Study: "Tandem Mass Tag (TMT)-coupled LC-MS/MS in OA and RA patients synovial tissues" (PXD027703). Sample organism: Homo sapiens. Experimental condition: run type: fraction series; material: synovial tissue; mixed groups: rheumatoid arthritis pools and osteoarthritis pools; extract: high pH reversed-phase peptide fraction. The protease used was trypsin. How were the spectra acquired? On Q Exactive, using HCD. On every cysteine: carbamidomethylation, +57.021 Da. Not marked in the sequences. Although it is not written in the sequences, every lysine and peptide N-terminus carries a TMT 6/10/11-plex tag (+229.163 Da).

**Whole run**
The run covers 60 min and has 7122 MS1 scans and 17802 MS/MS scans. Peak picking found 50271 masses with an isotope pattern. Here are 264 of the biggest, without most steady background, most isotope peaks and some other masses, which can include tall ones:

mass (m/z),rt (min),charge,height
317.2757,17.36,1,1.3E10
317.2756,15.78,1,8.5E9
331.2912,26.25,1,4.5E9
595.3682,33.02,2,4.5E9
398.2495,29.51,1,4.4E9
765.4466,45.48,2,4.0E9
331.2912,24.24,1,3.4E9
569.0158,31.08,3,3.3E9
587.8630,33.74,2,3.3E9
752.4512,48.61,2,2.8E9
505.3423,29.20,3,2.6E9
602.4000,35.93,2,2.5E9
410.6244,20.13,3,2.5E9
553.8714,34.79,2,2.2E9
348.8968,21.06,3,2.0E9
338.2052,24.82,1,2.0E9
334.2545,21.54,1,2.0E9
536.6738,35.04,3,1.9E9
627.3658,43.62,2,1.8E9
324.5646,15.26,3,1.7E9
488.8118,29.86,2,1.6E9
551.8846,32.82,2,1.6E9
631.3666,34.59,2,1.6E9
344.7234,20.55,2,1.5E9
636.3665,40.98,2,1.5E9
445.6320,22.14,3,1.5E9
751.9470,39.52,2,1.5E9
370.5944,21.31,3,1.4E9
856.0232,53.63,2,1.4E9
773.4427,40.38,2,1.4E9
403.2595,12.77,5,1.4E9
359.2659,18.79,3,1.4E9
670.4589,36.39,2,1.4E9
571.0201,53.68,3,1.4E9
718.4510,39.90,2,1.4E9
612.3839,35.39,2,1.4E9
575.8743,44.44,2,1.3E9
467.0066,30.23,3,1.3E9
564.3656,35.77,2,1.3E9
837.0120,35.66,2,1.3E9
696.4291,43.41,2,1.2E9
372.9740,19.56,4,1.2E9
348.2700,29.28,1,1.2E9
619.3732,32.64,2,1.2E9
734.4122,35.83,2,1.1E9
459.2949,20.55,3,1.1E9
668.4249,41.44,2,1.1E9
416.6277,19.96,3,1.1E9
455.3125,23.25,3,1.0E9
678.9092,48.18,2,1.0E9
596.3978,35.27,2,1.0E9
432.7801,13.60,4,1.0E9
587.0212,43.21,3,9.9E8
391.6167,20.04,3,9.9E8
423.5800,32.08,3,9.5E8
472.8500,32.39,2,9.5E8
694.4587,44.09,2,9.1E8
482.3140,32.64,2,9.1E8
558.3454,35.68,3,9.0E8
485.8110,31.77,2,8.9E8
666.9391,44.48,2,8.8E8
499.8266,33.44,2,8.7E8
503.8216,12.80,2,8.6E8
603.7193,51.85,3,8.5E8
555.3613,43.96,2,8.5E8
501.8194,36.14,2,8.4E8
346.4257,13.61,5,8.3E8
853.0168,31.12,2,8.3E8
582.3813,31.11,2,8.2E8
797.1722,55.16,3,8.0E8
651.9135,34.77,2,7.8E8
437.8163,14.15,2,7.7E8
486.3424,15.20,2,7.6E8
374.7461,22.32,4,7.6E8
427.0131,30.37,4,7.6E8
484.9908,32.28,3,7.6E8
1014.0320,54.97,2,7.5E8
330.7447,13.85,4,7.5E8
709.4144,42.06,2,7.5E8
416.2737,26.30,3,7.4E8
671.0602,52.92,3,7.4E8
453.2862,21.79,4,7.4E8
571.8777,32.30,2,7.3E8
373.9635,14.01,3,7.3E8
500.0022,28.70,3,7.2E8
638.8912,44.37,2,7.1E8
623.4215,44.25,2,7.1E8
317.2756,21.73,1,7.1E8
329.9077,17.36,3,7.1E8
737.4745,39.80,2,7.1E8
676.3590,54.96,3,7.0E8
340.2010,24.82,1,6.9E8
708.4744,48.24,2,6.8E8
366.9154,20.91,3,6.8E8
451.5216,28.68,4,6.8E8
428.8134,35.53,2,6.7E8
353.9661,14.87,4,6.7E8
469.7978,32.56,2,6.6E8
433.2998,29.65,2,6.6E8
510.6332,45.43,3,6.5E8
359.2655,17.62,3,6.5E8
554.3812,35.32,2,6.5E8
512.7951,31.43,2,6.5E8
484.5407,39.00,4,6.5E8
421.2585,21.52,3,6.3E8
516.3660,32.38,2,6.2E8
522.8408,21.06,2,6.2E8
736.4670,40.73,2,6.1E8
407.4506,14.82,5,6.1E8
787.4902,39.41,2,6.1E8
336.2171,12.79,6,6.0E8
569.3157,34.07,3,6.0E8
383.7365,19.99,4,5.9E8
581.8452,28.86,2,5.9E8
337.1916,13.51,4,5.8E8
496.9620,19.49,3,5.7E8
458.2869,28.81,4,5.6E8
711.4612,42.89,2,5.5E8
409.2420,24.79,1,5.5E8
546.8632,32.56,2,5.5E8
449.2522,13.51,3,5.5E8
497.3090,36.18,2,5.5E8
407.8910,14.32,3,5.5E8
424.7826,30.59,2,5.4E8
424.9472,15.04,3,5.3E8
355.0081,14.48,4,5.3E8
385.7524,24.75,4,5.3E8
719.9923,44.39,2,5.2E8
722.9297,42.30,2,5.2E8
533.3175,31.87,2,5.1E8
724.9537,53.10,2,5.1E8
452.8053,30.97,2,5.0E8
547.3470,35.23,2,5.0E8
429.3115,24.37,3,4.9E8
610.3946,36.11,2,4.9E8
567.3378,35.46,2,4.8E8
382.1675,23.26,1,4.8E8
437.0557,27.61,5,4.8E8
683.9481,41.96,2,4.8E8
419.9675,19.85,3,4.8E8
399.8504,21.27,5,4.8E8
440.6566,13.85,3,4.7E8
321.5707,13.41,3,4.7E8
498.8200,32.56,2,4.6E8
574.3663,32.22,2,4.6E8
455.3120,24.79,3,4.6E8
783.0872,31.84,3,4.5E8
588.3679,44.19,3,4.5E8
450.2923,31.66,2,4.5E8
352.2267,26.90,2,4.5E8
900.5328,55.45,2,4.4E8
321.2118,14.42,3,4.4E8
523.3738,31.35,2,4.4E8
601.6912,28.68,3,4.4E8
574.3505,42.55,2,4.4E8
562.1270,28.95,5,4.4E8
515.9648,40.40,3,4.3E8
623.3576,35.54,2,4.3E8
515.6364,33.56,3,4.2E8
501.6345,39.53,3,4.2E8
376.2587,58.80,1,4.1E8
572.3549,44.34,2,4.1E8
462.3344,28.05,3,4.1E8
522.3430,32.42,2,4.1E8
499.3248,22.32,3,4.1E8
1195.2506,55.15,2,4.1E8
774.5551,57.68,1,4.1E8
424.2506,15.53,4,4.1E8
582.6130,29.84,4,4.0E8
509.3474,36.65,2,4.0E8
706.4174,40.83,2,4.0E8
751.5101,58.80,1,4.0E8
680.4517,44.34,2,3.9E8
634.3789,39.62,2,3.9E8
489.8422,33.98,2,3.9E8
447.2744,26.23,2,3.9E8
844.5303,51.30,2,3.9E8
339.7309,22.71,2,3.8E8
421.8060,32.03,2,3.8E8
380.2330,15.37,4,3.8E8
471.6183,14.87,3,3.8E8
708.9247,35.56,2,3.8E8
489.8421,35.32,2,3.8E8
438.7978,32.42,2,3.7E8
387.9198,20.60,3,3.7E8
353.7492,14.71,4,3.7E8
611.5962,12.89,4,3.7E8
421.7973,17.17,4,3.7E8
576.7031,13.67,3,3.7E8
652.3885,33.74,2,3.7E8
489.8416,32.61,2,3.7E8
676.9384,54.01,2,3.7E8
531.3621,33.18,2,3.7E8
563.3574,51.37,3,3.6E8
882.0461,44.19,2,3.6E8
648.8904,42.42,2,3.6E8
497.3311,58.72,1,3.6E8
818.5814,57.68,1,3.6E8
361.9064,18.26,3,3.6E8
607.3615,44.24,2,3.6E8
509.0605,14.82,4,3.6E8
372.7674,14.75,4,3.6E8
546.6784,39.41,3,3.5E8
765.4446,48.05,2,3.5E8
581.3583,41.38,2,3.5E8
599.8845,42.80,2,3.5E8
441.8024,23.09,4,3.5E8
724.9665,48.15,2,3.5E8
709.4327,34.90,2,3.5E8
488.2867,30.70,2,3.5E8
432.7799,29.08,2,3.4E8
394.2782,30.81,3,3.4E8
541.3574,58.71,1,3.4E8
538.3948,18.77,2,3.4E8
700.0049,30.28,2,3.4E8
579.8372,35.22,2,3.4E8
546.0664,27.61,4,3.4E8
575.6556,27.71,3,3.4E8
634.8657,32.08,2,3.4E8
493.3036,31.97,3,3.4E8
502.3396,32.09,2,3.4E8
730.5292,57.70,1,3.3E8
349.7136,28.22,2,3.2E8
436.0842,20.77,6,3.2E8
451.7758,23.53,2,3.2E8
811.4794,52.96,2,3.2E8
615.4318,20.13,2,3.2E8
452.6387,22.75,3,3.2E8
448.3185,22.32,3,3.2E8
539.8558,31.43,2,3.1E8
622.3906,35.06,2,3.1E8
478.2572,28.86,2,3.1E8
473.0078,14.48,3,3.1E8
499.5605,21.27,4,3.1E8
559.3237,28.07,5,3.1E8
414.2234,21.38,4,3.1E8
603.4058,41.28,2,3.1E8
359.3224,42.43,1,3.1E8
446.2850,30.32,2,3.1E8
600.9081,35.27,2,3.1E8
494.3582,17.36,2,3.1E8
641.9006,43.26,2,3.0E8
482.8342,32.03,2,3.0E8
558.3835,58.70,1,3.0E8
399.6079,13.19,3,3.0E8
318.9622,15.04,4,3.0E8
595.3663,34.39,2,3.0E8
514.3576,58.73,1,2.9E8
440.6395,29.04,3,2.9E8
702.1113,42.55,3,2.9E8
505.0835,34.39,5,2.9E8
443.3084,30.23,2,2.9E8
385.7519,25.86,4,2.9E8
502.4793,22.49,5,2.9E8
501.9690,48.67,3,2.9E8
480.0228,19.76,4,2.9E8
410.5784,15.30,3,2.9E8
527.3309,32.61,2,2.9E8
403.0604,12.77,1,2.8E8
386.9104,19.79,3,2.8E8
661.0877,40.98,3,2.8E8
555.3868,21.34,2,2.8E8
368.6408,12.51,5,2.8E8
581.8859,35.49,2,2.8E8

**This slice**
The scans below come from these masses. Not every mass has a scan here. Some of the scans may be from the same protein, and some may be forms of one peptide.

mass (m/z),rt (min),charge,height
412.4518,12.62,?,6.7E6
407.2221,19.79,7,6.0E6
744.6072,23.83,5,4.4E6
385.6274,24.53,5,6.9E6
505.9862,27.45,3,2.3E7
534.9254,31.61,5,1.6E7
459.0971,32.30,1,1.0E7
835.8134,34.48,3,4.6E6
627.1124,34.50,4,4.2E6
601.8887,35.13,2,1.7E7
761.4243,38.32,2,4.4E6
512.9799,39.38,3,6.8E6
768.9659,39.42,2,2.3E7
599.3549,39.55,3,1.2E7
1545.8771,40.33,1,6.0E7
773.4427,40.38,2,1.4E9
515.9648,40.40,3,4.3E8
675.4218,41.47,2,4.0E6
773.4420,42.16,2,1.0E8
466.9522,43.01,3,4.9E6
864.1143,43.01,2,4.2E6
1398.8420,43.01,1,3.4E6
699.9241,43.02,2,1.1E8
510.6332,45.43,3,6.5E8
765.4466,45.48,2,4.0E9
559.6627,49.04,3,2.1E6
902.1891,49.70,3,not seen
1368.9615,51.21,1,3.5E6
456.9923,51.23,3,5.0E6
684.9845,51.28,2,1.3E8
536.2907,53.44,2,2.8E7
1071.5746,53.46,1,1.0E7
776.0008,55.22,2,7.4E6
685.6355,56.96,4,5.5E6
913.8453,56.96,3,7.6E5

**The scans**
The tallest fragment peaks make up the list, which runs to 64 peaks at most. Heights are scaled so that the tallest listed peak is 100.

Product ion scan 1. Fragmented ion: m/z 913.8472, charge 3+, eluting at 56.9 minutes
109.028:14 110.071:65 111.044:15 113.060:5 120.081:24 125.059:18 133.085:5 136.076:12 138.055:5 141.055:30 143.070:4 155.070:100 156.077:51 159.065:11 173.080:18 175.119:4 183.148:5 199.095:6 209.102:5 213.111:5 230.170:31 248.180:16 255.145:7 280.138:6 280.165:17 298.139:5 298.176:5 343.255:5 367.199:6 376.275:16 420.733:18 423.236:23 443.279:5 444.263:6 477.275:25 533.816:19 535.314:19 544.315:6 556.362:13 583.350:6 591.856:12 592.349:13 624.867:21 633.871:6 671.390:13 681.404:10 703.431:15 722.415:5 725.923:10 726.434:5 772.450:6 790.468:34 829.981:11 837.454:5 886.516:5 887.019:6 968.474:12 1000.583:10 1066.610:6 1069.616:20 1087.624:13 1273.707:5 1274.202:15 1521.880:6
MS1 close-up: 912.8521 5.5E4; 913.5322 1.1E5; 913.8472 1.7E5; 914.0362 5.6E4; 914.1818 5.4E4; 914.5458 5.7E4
ID: LLSHCLLVTLAAHLPAEFTPAVH
Match probability: 99%
Source protein: Hemoglobin subunit alpha (HBA1, P69905) (or a close relative)
Explained peaks: imm H 110.071 | imm F 120.081 | y1 156.077 | tag ion 230.170 | y2 255.145 | internal AAH 280.138 | internal PAE 298.139 | b1 343.255 | b5^2 420.733 | y4 423.236 | b6^2 477.275 | b7^2 533.816 | b8^2 583.350 | b9-H2O^2 624.867 | b9^2 633.871 | b10-H2O^2 681.404 | b11^2 725.923 | b13^2 829.981 | y16^2 837.454 | b14^2 886.516 | b14^2 iso1 887.019 | y9 968.474 | b7 1066.610 | b12 1521.880

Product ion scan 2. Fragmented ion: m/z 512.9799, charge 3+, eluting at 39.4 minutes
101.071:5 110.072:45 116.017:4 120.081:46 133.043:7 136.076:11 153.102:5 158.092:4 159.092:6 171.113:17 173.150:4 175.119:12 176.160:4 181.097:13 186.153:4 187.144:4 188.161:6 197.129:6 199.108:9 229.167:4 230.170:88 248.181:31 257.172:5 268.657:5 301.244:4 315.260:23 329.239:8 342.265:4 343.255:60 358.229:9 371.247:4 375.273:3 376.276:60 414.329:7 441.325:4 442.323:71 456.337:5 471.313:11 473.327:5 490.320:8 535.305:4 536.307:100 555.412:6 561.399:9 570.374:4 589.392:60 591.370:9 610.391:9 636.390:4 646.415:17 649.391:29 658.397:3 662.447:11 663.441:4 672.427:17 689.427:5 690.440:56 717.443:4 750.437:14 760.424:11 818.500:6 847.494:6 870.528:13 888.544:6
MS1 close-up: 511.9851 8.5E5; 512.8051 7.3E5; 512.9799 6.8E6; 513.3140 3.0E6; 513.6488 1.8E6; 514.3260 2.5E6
ID: IVFTPTICK
Match probability: 99%
Source protein: Latent-transforming growth factor beta-binding protein 2 (LTBP2, Q14767)
Explained peaks: imm F 120.081 | imm C(cam) 133.043 | internal TP-CO 171.113 | internal TP-H2O 181.097 | internal TP 199.108 | tag ion 230.170 | y2^2 268.657 | a1 315.260 | b1 343.255 | y1 376.276 | a2 414.329 | b2 442.323 | y2 536.307 | a3 561.399 | b3 589.392 | y3 649.391 | a4 662.447 | b4-H2O 672.427 | b4 690.440 | y4 750.437 | y5 847.494 | b6-H2O 870.528 | b6 888.544

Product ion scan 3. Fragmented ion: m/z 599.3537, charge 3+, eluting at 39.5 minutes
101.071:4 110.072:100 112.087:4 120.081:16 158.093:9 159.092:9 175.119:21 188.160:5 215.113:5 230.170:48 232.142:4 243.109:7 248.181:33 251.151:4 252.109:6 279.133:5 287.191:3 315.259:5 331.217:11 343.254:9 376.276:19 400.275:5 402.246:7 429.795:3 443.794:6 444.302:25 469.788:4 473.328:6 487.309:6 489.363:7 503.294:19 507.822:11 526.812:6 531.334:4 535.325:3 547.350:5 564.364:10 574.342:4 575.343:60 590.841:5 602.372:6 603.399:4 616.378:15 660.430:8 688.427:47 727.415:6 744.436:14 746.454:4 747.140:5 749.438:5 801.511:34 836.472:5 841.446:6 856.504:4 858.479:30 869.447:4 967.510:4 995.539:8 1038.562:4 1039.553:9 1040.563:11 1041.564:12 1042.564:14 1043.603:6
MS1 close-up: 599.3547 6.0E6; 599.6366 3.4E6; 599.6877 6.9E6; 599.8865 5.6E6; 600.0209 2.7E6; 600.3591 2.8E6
ID: TLMILHNQITGIGR
Match probability: 99%
Source protein: Podocan (PODN, Q7Z5L7)
Explained peaks: imm Q 101.071 | imm H 110.072 | imm R-NH3 112.087 | y1-NH3 158.093 | y1 175.119 | y2-NH3 215.113 | tag ion 230.170 | y2 232.142 | internal NQ 243.109 | internal LH 251.151 | internal HN 252.109 | b1 331.217 | y4 402.246 | b2 444.302 | b6^2 469.788 | y5 503.294 | b7^2 526.812 | a3 547.350 | b3 575.343 | b8^2 590.841 | y6 616.378 | a4 660.430 | b4 688.427 | y7-NH3 727.415 | y7 744.436 | b5 801.511 | y8-NH3 841.446 | y8 858.479 | y9 995.539

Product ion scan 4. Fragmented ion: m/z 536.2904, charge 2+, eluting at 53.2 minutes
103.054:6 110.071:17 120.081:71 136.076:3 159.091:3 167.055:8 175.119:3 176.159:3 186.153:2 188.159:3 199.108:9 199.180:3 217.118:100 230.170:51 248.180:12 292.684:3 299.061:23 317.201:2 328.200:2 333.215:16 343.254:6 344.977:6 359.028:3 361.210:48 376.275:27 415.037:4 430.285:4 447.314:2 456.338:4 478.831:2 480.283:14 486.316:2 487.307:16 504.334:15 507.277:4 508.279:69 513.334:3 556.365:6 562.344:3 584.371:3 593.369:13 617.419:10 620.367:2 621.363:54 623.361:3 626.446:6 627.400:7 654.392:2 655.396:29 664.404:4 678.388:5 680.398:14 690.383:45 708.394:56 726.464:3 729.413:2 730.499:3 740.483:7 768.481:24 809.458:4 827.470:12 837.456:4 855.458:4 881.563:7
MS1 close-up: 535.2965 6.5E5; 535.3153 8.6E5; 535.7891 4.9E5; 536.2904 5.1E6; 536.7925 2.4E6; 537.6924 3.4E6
ID: MFLSFPT
Match probability: 90%
Source protein: Hemoglobin subunit alpha (HBA1, P69905) (or a close relative)
Explained peaks: imm F 120.081 | y2-H2O 199.108 | y2 217.118 | tag ion 230.170 | a1 333.215 | b1 361.210 | a2 480.283 | b2 508.279 | a3 593.369 | b3 621.363 | a4 680.398 | b4-H2O 690.383 | b4 708.394 | a5 827.470 | b5-H2O 837.456 | b5 855.458

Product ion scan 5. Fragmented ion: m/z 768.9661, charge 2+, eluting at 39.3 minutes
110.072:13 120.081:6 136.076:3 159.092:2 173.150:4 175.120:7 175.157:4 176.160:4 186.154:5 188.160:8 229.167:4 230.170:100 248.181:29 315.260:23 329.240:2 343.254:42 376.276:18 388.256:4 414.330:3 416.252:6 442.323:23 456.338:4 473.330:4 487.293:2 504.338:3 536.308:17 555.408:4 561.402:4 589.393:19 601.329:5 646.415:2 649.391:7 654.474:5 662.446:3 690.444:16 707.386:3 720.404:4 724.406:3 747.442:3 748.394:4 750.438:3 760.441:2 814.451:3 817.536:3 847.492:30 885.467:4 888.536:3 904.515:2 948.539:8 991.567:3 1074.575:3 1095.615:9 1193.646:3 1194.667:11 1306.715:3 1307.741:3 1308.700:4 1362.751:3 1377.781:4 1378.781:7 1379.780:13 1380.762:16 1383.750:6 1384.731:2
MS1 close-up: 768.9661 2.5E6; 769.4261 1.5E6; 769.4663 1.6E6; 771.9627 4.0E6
Same neutral mass as scan 2, in a different charge state and at about the same time. Shared peaks include scan 2's b3, b4, b6, y1, y2, y3, y4 and y5.
ID: IVFTPTICK
Match probability: 99%
Source protein: Latent-transforming growth factor beta-binding protein 2 (LTBP2, Q14767)
Explained peaks: imm F 120.081 | tag ion 230.170 | a1 315.260 | b1 343.254 | y1 376.276 | a2 414.330 | b2 442.323 | y2 536.308 | a3 561.402 | b3 589.393 | y3 649.391 | a4 662.446 | b4 690.444 | y4 750.438 | y5 847.492 | b6 888.536 | y6 948.539 | y7 1095.615 | y8 1194.667

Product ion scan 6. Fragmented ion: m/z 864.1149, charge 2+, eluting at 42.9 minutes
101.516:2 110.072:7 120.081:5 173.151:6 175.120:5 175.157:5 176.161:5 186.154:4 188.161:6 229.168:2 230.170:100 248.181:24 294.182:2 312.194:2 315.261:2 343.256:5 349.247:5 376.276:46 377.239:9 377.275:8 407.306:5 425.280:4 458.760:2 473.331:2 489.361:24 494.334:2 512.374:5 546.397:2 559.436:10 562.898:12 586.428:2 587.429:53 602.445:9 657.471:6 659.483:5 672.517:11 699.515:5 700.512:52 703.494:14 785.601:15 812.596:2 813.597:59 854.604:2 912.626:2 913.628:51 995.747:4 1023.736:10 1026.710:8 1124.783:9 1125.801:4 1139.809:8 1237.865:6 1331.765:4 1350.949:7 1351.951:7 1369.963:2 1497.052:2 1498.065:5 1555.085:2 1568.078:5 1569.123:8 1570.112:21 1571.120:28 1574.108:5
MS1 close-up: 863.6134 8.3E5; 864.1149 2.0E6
ID: KLIPITIIK as its M+1 isotope
Match probability: 99%
Source protein: Target of Nesh-SH3 (ABI3BP, Q7Z7G0)
Explained peaks: tag ion 230.170 | internal PIT-H2O 294.182 | internal PIT 312.194 | y1 376.276 | y2 489.361 | b5^2 512.374 | a1 559.436 | b6^2 562.898 | b1 587.429 | y3 602.445 | a2 672.517 | b2 700.512 | y4 703.494 | a3 785.601 | b3 813.597 | parent-H2O^2 854.604 | y6 913.628 | a5 995.747 | b5 1023.736 | y7 1026.710 | b6 1124.783 | b7 1237.865 | b8 1350.949 | b8 iso1 1351.951

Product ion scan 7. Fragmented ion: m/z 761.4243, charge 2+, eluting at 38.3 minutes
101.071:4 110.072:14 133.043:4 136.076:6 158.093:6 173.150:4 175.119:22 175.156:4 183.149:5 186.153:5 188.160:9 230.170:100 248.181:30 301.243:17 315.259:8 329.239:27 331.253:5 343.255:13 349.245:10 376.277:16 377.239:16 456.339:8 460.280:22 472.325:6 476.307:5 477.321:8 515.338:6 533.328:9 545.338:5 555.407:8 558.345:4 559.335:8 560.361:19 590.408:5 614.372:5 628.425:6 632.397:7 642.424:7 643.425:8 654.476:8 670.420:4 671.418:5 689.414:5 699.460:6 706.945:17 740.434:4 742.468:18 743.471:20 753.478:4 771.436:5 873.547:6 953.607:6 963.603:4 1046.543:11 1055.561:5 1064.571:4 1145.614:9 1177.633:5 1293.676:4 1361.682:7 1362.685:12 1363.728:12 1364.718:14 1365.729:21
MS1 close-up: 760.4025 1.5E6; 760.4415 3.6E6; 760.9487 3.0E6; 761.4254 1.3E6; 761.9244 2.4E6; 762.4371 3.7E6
ID: FVGVQLCNSLR
Match probability: 90%
Source protein: Target of Nesh-SH3 (ABI3BP, Q7Z7G0)
Explained peaks: imm Q 101.071 | imm C(cam) 133.043 | y1-NH3 158.093 | y1 175.119 | tag ion 230.170 | a1 349.245 | b1 377.239 | b2 476.307 | b3 533.328 | b4 632.397 | b6 873.547 | y9 1046.543 | y10 1145.614

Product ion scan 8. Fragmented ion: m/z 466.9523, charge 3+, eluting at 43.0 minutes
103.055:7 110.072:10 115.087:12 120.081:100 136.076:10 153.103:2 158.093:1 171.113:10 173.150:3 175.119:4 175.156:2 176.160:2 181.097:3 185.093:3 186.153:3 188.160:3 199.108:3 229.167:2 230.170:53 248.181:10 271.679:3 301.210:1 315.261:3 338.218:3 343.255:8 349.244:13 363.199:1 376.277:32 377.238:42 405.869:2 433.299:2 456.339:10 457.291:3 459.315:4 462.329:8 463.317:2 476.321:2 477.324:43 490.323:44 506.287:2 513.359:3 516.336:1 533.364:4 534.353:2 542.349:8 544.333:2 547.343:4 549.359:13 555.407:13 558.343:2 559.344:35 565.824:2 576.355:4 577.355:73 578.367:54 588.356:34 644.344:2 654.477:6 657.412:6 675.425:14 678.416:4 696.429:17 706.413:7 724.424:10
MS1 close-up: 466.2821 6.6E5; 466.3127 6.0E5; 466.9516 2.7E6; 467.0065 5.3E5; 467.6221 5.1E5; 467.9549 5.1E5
ID: FLSFPTTK
Match probability: 99%
Source protein: Hemoglobin subunit alpha (HBA1, P69905) (or a close relative)
Explained peaks: imm F 120.081 | internal PT-CO 171.113 | internal PT-H2O 181.097 | internal PT 199.108 | tag ion 230.170 | y4^2 338.218 | a1 349.244 | y1 376.277 | b1 377.238 | y2-H2O 459.315 | a2 462.329 | y2 477.324 | b2 490.323 | a3 549.359 | b3-H2O 559.344 | b3 577.355 | y3 578.367 | y4-H2O 657.412 | y4 675.425 | a4 696.429 | b4-H2O 706.413 | b4 724.424

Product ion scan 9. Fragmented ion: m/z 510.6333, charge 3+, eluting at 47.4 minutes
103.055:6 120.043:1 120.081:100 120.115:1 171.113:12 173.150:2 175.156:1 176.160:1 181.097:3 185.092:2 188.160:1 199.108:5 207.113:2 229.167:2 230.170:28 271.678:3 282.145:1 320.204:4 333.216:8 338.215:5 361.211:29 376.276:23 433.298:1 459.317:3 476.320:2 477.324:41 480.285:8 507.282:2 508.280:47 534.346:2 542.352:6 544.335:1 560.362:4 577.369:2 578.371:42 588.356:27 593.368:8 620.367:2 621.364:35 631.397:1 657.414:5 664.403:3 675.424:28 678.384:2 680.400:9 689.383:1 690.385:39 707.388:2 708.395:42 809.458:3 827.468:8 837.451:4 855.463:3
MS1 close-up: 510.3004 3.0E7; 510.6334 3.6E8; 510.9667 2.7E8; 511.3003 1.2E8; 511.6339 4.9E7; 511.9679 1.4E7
Relative to scan 8, this peptide measures about 131.04 Da heavier. Shared peaks include that scan's y1, y2, y3, y4 and y4^2. Moved by the same mass: scan 8's b1 to 508.280 (b2 here), b2 to 621.364 (b3 here), b3 to 708.395 (b4 here), b4 to 855.463 (b5 here).
ID: MFLSFPTTK
Match probability: 99%
Source protein: Hemoglobin subunit alpha (HBA1, P69905) (or a close relative)
Explained peaks: imm F 120.081 | internal PT-CO 171.113 | internal PT-H2O 181.097 | internal PT 199.108 | tag ion 230.170 | a1 333.216 | y4^2 338.215 | b1 361.211 | y1 376.276 | y2-H2O 459.317 | y2 477.324 | a2 480.285 | b2 508.280 | y3-H2O 560.362 | y3 578.371 | a3 593.368 | b3 621.364 | y4-H2O 657.414 | y4 675.424 | a4 680.400 | b4-H2O 690.385 | b4 708.395 | a5 827.468 | b5-H2O 837.451 | b5 855.463

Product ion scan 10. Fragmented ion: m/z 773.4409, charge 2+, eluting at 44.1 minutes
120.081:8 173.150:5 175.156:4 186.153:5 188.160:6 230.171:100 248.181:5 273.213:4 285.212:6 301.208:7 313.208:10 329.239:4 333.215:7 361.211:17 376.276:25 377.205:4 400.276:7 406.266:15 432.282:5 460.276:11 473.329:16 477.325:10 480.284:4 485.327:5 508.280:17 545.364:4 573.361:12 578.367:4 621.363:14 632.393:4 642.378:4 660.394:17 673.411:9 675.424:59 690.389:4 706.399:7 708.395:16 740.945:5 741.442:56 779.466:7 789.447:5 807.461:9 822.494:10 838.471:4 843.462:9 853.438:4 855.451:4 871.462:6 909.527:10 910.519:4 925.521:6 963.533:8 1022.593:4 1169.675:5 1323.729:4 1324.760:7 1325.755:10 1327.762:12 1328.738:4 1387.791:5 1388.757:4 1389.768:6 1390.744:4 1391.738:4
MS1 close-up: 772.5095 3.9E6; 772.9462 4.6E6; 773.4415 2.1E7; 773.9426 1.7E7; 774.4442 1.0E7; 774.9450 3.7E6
Relative to scan 9, the neutral mass is about 15.99 Da heavier. Shared peaks include that scan's y1, y2, y3 and y4. Moved by the same mass: that scan's b1 to 377.205, b5 to 871.462.
ID: M[Oxidation]FLSFPTTK
Match probability: 95%
Source protein: Hemoglobin subunit alpha (HBA1, P69905) (or a close relative)
Explained peaks: imm F 120.081 | tag ion 230.171 | y1 376.276 | b1 377.205 | b2-CH4SO 460.276 | y2 477.325 | b3-CH4SO 573.361 | y3 578.367 | b4-CH4SO 660.394 | y4 675.424 | parent-CH4SO^2 741.442 | b5-CH4SO 807.461 | y5 822.494 | a5 843.462 | b5-H2O 853.438 | b5 871.462 | y6 909.527 | y8 1169.675

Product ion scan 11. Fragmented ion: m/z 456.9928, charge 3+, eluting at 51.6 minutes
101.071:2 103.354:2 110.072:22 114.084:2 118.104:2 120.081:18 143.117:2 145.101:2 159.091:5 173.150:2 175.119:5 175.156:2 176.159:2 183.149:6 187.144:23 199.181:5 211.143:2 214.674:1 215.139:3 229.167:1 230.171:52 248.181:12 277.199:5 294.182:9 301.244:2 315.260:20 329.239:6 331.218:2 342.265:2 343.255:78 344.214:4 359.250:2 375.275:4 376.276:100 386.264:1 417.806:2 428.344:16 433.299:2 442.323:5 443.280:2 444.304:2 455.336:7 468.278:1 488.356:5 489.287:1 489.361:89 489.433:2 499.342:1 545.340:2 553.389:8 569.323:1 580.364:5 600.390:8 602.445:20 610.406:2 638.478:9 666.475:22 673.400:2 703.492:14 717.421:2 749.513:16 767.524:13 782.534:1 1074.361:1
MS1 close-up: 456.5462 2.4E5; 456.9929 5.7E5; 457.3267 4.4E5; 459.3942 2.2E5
ID: LIPITIIK
Match probability: 99%
Source protein: Target of Nesh-SH3 (ABI3BP, Q7Z7G0)
Explained peaks: internal IP-CO 183.149 | internal IT-CO 187.144 | internal IP 211.143 | internal IT 215.139 | tag ion 230.171 | a1 315.260 | b1 343.255 | y1-NH3 359.250 | y1 376.276 | a2 428.344 | y2 489.361 | b3 553.389 | y3 602.445 | a4 638.478 | b4 666.475 | y4 703.492 | b5-H2O 749.513 | b5 767.524

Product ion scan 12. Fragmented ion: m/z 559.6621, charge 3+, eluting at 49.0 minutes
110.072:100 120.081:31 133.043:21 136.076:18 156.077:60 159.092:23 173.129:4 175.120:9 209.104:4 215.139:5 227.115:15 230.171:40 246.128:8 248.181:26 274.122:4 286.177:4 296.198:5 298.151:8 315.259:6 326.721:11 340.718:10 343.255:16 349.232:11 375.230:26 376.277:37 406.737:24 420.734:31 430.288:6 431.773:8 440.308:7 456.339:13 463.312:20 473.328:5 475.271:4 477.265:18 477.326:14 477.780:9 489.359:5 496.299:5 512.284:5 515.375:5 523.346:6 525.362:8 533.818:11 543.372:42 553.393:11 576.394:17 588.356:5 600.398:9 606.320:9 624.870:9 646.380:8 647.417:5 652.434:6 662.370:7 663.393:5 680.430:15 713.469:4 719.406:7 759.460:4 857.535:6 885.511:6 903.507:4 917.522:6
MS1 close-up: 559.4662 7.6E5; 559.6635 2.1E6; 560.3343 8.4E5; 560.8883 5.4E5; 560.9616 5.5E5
Relative to scan 1, the neutral mass is about 1062.56 Da lighter. Shared peaks include scan 1's b1, b5^2, b7^2 and y1.
ID: LLSHCLLVTLAAH
Match probability: 99%
Source protein: Hemoglobin subunit alpha (HBA1, P69905) (or a close relative)
Explained peaks: imm H 110.072 | imm C(cam) 133.043 | y1 156.077 | y2-H2O 209.104 | y2 227.115 | tag ion 230.171 | internal TLA 286.177 | y3 298.151 | a1 315.259 | b4^2 340.718 | b1 343.255 | b5^2 420.734 | b2 456.339 | y5 512.284 | a3 515.375 | b3-H2O 525.362 | b7^2 533.818 | b3 543.372 | b9-H2O^2 624.870 | a4 652.434 | b4 680.430

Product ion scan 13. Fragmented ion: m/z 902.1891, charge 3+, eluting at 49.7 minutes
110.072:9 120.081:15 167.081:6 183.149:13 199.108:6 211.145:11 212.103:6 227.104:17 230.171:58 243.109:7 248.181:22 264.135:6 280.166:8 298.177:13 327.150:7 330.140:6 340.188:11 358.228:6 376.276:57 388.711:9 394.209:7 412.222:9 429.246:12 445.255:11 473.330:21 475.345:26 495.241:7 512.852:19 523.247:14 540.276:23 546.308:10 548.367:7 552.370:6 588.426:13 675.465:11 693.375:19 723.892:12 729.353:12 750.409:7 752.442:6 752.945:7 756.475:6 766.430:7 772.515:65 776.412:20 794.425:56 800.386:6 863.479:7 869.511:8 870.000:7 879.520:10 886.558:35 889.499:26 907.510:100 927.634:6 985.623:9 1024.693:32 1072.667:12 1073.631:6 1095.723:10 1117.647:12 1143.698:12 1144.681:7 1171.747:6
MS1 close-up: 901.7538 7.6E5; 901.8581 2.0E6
ID: QSTFTLPLSNQLASVNPSLVK as its M+2 isotope
Match probability: 98%
Source protein: Latent-transforming growth factor beta-binding protein 2 (LTBP2, Q14767)
Explained peaks: imm F 120.081 | internal LP-CO 183.149 | internal LP 211.145 | internal NP 212.103 | tag ion 230.171 | internal NQ 243.109 | internal PLS-H2O 280.166 | internal PLS 298.177 | internal SNQ 330.140 | b1 358.228 | y1 376.276 | internal PLSN 412.222 | b2 445.255 | y2 475.345 | internal PLSNQ 540.276 | b3 546.308 | y3 588.426 | y4 675.465 | b4 693.375 | a5 766.430 | y5 772.515 | b5-H2O 776.412 | b5 794.425 | a6 879.520 | y6 886.558 | b6-H2O 889.499 | b6 907.510 | y7 985.623 | y8 1072.667 | b8 1117.647 | y9 1143.698

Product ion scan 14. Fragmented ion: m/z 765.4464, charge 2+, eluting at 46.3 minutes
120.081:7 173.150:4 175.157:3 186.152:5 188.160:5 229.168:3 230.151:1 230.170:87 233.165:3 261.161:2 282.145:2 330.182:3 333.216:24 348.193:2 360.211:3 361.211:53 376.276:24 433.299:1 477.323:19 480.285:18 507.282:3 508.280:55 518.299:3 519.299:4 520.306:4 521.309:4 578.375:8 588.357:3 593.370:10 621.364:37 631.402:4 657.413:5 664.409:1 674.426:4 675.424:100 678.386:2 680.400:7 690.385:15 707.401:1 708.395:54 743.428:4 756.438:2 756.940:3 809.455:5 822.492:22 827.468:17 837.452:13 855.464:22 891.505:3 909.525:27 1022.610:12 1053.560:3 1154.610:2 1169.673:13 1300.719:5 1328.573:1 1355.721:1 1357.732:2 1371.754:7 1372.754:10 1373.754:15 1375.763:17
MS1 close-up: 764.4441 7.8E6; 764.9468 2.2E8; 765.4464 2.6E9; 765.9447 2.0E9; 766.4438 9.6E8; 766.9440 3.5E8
Same neutral mass as scan 9, at another charge. Shared peaks include that scan's b2, b3, b4, b5, y1, y2, y3 and y4.
ID: MFLSFPTTK
Match probability: 99%
Source protein: Hemoglobin subunit alpha (HBA1, P69905) (or a close relative)
Explained peaks: imm F 120.081 | tag ion 230.170 | internal FL-CO 233.165 | internal FL 261.161 | internal FLS-H2O 330.182 | a1 333.216 | internal FLS 348.193 | b1 361.211 | y1 376.276 | y2 477.323 | a2 480.285 | b2 508.280 | y3 578.375 | a3 593.370 | b3 621.364 | y4-H2O 657.413 | y4 675.424 | a4 680.400 | b4-H2O 690.385 | b4 708.395 | parent-H2O^2 756.438 | parent-H2O^2 iso1 756.940 | y5 822.492 | a5 827.468 | b5-H2O 837.452 | b5 855.464 | y6 909.525 | y7 1022.610 | b7 1053.560 | b8 1154.610 | y8 1169.673

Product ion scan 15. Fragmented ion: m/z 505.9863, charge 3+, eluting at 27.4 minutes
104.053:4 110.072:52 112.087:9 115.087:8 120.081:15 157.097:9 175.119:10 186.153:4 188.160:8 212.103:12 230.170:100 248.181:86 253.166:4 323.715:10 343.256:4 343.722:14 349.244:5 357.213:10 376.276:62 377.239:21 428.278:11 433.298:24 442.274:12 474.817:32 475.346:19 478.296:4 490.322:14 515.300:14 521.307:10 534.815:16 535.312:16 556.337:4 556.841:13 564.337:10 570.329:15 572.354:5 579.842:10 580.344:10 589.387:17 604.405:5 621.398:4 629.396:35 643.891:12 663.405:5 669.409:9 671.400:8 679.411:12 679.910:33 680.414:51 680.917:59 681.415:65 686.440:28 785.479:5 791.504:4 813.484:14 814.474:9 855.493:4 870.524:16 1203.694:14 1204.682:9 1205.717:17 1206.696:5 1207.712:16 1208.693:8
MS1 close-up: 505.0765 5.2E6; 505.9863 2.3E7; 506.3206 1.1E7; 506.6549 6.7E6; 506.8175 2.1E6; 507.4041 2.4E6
ID: FLRPSPNVK
Match probability: 99%
Source protein: Target of Nesh-SH3 (ABI3BP, Q7Z7G0)
Explained peaks: imm R-NH3 112.087 | imm F 120.081 | tag ion 230.170 | b3^2 323.715 | y4^2 343.722 | a1 349.244 | y1 376.276 | b1 377.239 | y2 475.346 | b2 490.322 | b7^2 521.307 | y3 589.387 | b3-NH3 629.396 | y4-NH3 669.409 | y4 686.440 | b5-NH3 813.484 | y6 870.524

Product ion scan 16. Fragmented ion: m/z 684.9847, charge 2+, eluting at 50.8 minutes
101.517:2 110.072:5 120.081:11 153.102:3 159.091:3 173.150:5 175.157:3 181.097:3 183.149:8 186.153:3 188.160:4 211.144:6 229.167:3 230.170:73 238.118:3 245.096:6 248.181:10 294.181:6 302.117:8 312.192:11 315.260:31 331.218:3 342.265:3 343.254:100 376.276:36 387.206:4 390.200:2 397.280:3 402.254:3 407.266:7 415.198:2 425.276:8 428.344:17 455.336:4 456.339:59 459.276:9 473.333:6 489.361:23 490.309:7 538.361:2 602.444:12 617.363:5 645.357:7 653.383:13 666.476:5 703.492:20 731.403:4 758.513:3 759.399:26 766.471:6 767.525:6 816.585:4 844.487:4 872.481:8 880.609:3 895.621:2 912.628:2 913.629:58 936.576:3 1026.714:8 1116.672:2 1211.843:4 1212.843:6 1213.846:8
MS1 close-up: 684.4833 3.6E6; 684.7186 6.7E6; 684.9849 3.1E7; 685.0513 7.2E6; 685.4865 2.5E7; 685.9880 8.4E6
Same neutral mass as scan 11, at another charge. Recurring here: scan 11's b1, b4, b5, y1, y2, y3 and y4.
ID: LIPITIIK
Match probability: 99%
Source protein: Target of Nesh-SH3 (ABI3BP, Q7Z7G0)
Explained peaks: internal IP-CO 183.149 | internal IP 211.144 | tag ion 230.170 | internal PIT-H2O 294.181 | internal PIT 312.192 | a1 315.260 | b1 343.254 | y1 376.276 | internal IPIT 425.276 | a2 428.344 | b2 456.339 | y2 489.361 | internal PITII 538.361 | y3 602.444 | b4 666.476 | y4 703.492 | b5 767.525 | b6 880.609 | y6-H2O 895.621 | y6 913.629 | y7 1026.714

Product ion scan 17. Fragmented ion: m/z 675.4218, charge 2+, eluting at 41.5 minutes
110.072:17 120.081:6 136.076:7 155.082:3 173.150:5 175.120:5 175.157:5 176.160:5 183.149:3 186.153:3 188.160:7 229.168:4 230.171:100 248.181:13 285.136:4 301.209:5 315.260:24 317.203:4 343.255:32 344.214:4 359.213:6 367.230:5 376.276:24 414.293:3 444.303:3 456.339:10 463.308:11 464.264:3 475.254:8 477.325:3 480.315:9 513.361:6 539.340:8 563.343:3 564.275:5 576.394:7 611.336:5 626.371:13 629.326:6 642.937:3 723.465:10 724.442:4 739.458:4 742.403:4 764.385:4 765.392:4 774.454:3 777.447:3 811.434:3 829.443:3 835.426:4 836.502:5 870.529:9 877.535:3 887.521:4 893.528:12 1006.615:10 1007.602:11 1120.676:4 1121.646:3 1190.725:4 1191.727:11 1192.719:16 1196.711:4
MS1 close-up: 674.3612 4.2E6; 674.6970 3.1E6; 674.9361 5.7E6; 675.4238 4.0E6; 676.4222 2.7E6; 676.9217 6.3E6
ID: IHFFLSK
Match probability: 99%
Source protein: Protein DEK (DEK, P35659)
Explained peaks: imm H 110.072 | imm F 120.081 | tag ion 230.171 | a1 315.260 | b1 343.255 | y1 376.276 | y2 463.308 | b2 480.315 | y3 576.394 | y4 723.465 | b4 774.454 | y5 870.529 | y6 1007.602

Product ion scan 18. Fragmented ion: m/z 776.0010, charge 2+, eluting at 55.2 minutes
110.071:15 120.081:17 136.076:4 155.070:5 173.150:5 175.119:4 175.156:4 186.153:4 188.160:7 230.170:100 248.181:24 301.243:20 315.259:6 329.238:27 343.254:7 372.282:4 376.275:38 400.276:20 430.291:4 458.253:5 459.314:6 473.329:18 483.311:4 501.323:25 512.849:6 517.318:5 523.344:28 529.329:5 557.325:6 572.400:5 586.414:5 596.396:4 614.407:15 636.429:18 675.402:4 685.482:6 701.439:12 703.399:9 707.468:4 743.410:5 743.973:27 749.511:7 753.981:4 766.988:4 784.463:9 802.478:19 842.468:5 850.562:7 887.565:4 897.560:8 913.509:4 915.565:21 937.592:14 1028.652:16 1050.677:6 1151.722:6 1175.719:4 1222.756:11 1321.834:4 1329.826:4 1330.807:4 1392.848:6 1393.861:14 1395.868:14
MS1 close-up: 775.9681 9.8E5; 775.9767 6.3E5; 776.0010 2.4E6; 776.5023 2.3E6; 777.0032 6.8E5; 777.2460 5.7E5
ID: VATLSTLLFK
Match probability: 99%
Source protein: V-set and immunoglobulin domain-containing protein 4 (VSIG4, Q9Y279)
Explained peaks: imm F 120.081 | tag ion 230.170 | a1 301.243 | b1 329.238 | a2 372.282 | y1 376.275 | b2 400.276 | a3 473.329 | b3-H2O 483.311 | b3 501.323 | y2 523.344 | a4 586.414 | b4-H2O 596.396 | b4 614.407 | y3 636.429 | b5 701.439 | y4 749.511 | parent-H2O^2 766.988 | y5 850.562 | b7-H2O 897.560 | b7 915.565 | y6 937.592 | b8 1028.652 | y7 1050.677 | y8 1151.722 | b9 1175.719 | y9 1222.756

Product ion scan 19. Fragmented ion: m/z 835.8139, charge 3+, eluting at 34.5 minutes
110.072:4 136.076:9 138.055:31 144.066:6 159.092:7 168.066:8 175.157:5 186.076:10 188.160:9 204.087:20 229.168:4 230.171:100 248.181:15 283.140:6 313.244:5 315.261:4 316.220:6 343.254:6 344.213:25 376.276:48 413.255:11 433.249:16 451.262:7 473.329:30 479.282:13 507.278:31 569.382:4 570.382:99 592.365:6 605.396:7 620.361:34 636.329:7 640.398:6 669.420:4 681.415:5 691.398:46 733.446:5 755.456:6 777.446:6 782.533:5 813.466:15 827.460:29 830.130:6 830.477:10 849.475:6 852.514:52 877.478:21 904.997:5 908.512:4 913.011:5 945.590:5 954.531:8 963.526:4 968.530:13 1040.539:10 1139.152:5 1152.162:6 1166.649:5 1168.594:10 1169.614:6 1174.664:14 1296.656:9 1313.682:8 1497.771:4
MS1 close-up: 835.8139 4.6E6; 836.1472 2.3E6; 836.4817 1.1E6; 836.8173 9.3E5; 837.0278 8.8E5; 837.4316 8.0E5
ID: NYLAWYQQKPGQPPK
Match probability: 99%
Source protein: Immunoglobulin kappa variable 4-1 (IGKV4-1, P06312)
Explained peaks: imm Y 136.076 | imm W 159.092 | tag ion 230.171 | internal PGQ 283.140 | a1 316.220 | b1 344.213 | y1 376.276 | y2 473.329 | a2 479.282 | b2 507.278 | y3 570.382 | a3 592.365 | y7^2 605.396 | b3 620.361 | internal QKPG 640.398 | y8^2 669.420 | y4-NH3 681.415 | b4 691.398 | y9^2 733.446 | y5 755.456 | internal YQQK 777.446 | b9^2 827.460 | parent-NH3^3 830.130 | y6 852.514 | b5 877.478 | b12^2 968.530 | b6 1040.539 | b7 1168.594 | b8 1296.656

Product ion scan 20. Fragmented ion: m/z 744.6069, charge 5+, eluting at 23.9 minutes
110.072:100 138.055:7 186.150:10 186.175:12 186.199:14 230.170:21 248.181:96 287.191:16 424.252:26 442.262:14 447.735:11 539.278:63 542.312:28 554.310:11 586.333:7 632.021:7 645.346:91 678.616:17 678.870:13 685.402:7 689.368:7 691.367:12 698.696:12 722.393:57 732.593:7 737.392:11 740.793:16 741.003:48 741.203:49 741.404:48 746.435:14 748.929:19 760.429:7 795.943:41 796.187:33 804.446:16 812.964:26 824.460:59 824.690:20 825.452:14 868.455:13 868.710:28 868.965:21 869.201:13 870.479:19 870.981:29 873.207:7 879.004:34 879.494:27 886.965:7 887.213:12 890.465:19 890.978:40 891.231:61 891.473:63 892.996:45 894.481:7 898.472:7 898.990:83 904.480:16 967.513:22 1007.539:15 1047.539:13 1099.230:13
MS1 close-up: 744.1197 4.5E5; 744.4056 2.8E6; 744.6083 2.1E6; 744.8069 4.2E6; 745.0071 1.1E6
ID: unidentified

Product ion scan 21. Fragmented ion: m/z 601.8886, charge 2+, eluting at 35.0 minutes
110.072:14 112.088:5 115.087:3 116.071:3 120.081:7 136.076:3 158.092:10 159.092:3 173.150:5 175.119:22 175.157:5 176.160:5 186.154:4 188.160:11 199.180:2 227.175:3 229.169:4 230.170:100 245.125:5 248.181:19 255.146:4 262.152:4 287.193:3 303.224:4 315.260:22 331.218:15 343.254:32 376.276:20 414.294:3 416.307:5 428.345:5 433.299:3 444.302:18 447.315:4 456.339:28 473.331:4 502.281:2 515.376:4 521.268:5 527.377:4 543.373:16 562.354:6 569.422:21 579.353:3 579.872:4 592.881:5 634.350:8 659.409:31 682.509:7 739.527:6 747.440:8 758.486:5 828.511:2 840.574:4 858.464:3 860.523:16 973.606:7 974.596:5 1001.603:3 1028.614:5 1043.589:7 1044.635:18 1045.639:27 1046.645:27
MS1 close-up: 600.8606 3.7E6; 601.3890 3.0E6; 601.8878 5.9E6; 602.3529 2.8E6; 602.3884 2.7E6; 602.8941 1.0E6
ID: LLIIGTTSR
Match probability: 99%
Source protein: Vesicle-fusing ATPase (NSF, P46459)
Explained peaks: imm R-NH3 112.088 | y1-NH3 158.092 | y1 175.119 | tag ion 230.170 | y2-NH3 245.125 | y2 262.152 | a1 315.260 | b1 343.254 | a2 428.345 | b2 456.339 | y5 521.268 | b3 569.422 | parent-H2O^2 592.881 | y6 634.350 | b4 682.509 | b5 739.527 | y7 747.440 | b6 840.574 | y8 860.523

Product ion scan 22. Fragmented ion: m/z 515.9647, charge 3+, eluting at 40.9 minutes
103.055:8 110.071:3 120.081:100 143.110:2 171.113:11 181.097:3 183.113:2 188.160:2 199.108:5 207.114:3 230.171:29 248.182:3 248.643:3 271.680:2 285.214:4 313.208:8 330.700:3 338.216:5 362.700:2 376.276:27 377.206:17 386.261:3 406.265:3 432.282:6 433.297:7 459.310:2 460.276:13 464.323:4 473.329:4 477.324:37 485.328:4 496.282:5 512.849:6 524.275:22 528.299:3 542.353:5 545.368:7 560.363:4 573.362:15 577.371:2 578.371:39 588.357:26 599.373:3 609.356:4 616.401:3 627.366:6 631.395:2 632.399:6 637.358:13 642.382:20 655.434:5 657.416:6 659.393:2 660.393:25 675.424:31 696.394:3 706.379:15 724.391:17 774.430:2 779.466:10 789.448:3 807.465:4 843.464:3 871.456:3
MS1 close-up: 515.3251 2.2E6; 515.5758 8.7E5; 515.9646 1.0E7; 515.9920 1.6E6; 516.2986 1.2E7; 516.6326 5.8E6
The same neutral mass as scan 10, in a different charge state, but 3 min earlier. Recurring here: that scan's b1, b5, y1, y2, y3 and y4.
ID: M[Oxidation]FLSFPTTK
Match probability: 99%
Source protein: Hemoglobin subunit alpha (HBA1, P69905) (or a close relative)
Explained peaks: imm F 120.081 | internal PT-CO 171.113 | internal PT-H2O 181.097 | internal PT 199.108 | tag ion 230.171 | y4^2 338.216 | y1 376.276 | b1 377.206 | y2-H2O 459.310 | b2-CH4SO 460.276 | y2 477.324 | a2 496.282 | b2 524.275 | y3-H2O 560.363 | b3-CH4SO 573.362 | y3 578.371 | b3 637.358 | y4-H2O 657.416 | b4-CH4SO 660.393 | y4 675.424 | a4 696.394 | b4-H2O 706.379 | b4 724.391 | b5-CH4SO 807.465 | a5 843.464 | b5 871.456

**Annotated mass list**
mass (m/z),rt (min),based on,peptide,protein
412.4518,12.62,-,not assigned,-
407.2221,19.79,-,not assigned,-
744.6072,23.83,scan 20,not assigned,-
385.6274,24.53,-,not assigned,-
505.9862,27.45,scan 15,FLRPSPNVK,ABI3BP
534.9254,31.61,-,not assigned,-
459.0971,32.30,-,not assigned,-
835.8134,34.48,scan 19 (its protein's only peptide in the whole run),NYLAWYQQKPGQPPK,IGKV4-1 (rests on one peptide)
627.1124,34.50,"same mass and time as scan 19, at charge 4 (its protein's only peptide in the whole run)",NYLAWYQQKPGQPPK,IGKV4-1 (rests on one peptide)
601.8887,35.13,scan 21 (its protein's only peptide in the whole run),LLIIGTTSR,NSF (rests on one peptide)
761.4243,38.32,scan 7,FVGVQLCNSLR,ABI3BP
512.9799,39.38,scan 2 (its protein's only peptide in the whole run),IVFTPTICK,LTBP2 (rests on one peptide)
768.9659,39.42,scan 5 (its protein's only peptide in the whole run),IVFTPTICK,LTBP2 (rests on one peptide)
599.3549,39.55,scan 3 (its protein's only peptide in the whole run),TLMILHNQITGIGR,PODN (rests on one peptide)
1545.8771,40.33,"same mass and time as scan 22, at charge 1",M[Oxidation]FLSFPTTK,HBA1 (or a close relative)
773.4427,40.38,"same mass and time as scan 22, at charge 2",M[Oxidation]FLSFPTTK,HBA1 (or a close relative)
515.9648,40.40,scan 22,M[Oxidation]FLSFPTTK,HBA1 (or a close relative)
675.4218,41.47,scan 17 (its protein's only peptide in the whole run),IHFFLSK,DEK (rests on one peptide)
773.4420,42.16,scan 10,M[Oxidation]FLSFPTTK,HBA1 (or a close relative)
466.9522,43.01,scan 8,FLSFPTTK,HBA1 (or a close relative)
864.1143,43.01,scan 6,KLIPITIIK as its M+1 isotope,ABI3BP
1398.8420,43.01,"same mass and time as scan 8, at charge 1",FLSFPTTK,HBA1 (or a close relative)
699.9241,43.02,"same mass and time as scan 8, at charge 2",FLSFPTTK,HBA1 (or a close relative)
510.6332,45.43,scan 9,MFLSFPTTK,HBA1 (or a close relative)
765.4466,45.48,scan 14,MFLSFPTTK,HBA1 (or a close relative)
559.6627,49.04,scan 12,LLSHCLLVTLAAH,HBA1 (or a close relative)
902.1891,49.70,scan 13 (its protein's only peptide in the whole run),QSTFTLPLSNQLASVNPSLVK as its M+2 isotope,LTBP2 (rests on one peptide)
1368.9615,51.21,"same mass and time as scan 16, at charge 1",LIPITIIK,ABI3BP
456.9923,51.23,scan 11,LIPITIIK,ABI3BP
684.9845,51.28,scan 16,LIPITIIK,ABI3BP
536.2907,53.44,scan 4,MFLSFPT,HBA1 (or a close relative)
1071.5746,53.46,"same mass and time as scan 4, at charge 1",MFLSFPT,HBA1 (or a close relative)
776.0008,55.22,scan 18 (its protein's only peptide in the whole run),VATLSTLLFK,VSIG4 (rests on one peptide)
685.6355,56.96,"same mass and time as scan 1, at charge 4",LLSHCLLVTLAAHLPAEFTPAVH,HBA1 (or a close relative)
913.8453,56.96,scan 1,LLSHCLLVTLAAHLPAEFTPAVH,HBA1 (or a close relative)

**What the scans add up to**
- Scans 1, 4, 8, 9, 10, 12, 14 and 22: 5 peptides of Hemoglobin subunit alpha (HBA1, P69905). These scans cover residues 33-41 and 101-123 of its 142 residues.
- Scans 2, 5 and 13: 2 peptides of Latent-transforming growth factor beta-binding protein 2 (LTBP2, Q14767). These scans cover residues 353-361 and 455-475 of its 1821 residues.
- Scans 6, 7, 11, 15 and 16: 4 peptides of Target of Nesh-SH3 (ABI3BP, Q7Z7G0). These scans cover residues 47-55, 239-247 and 969-979 of its 1068 residues.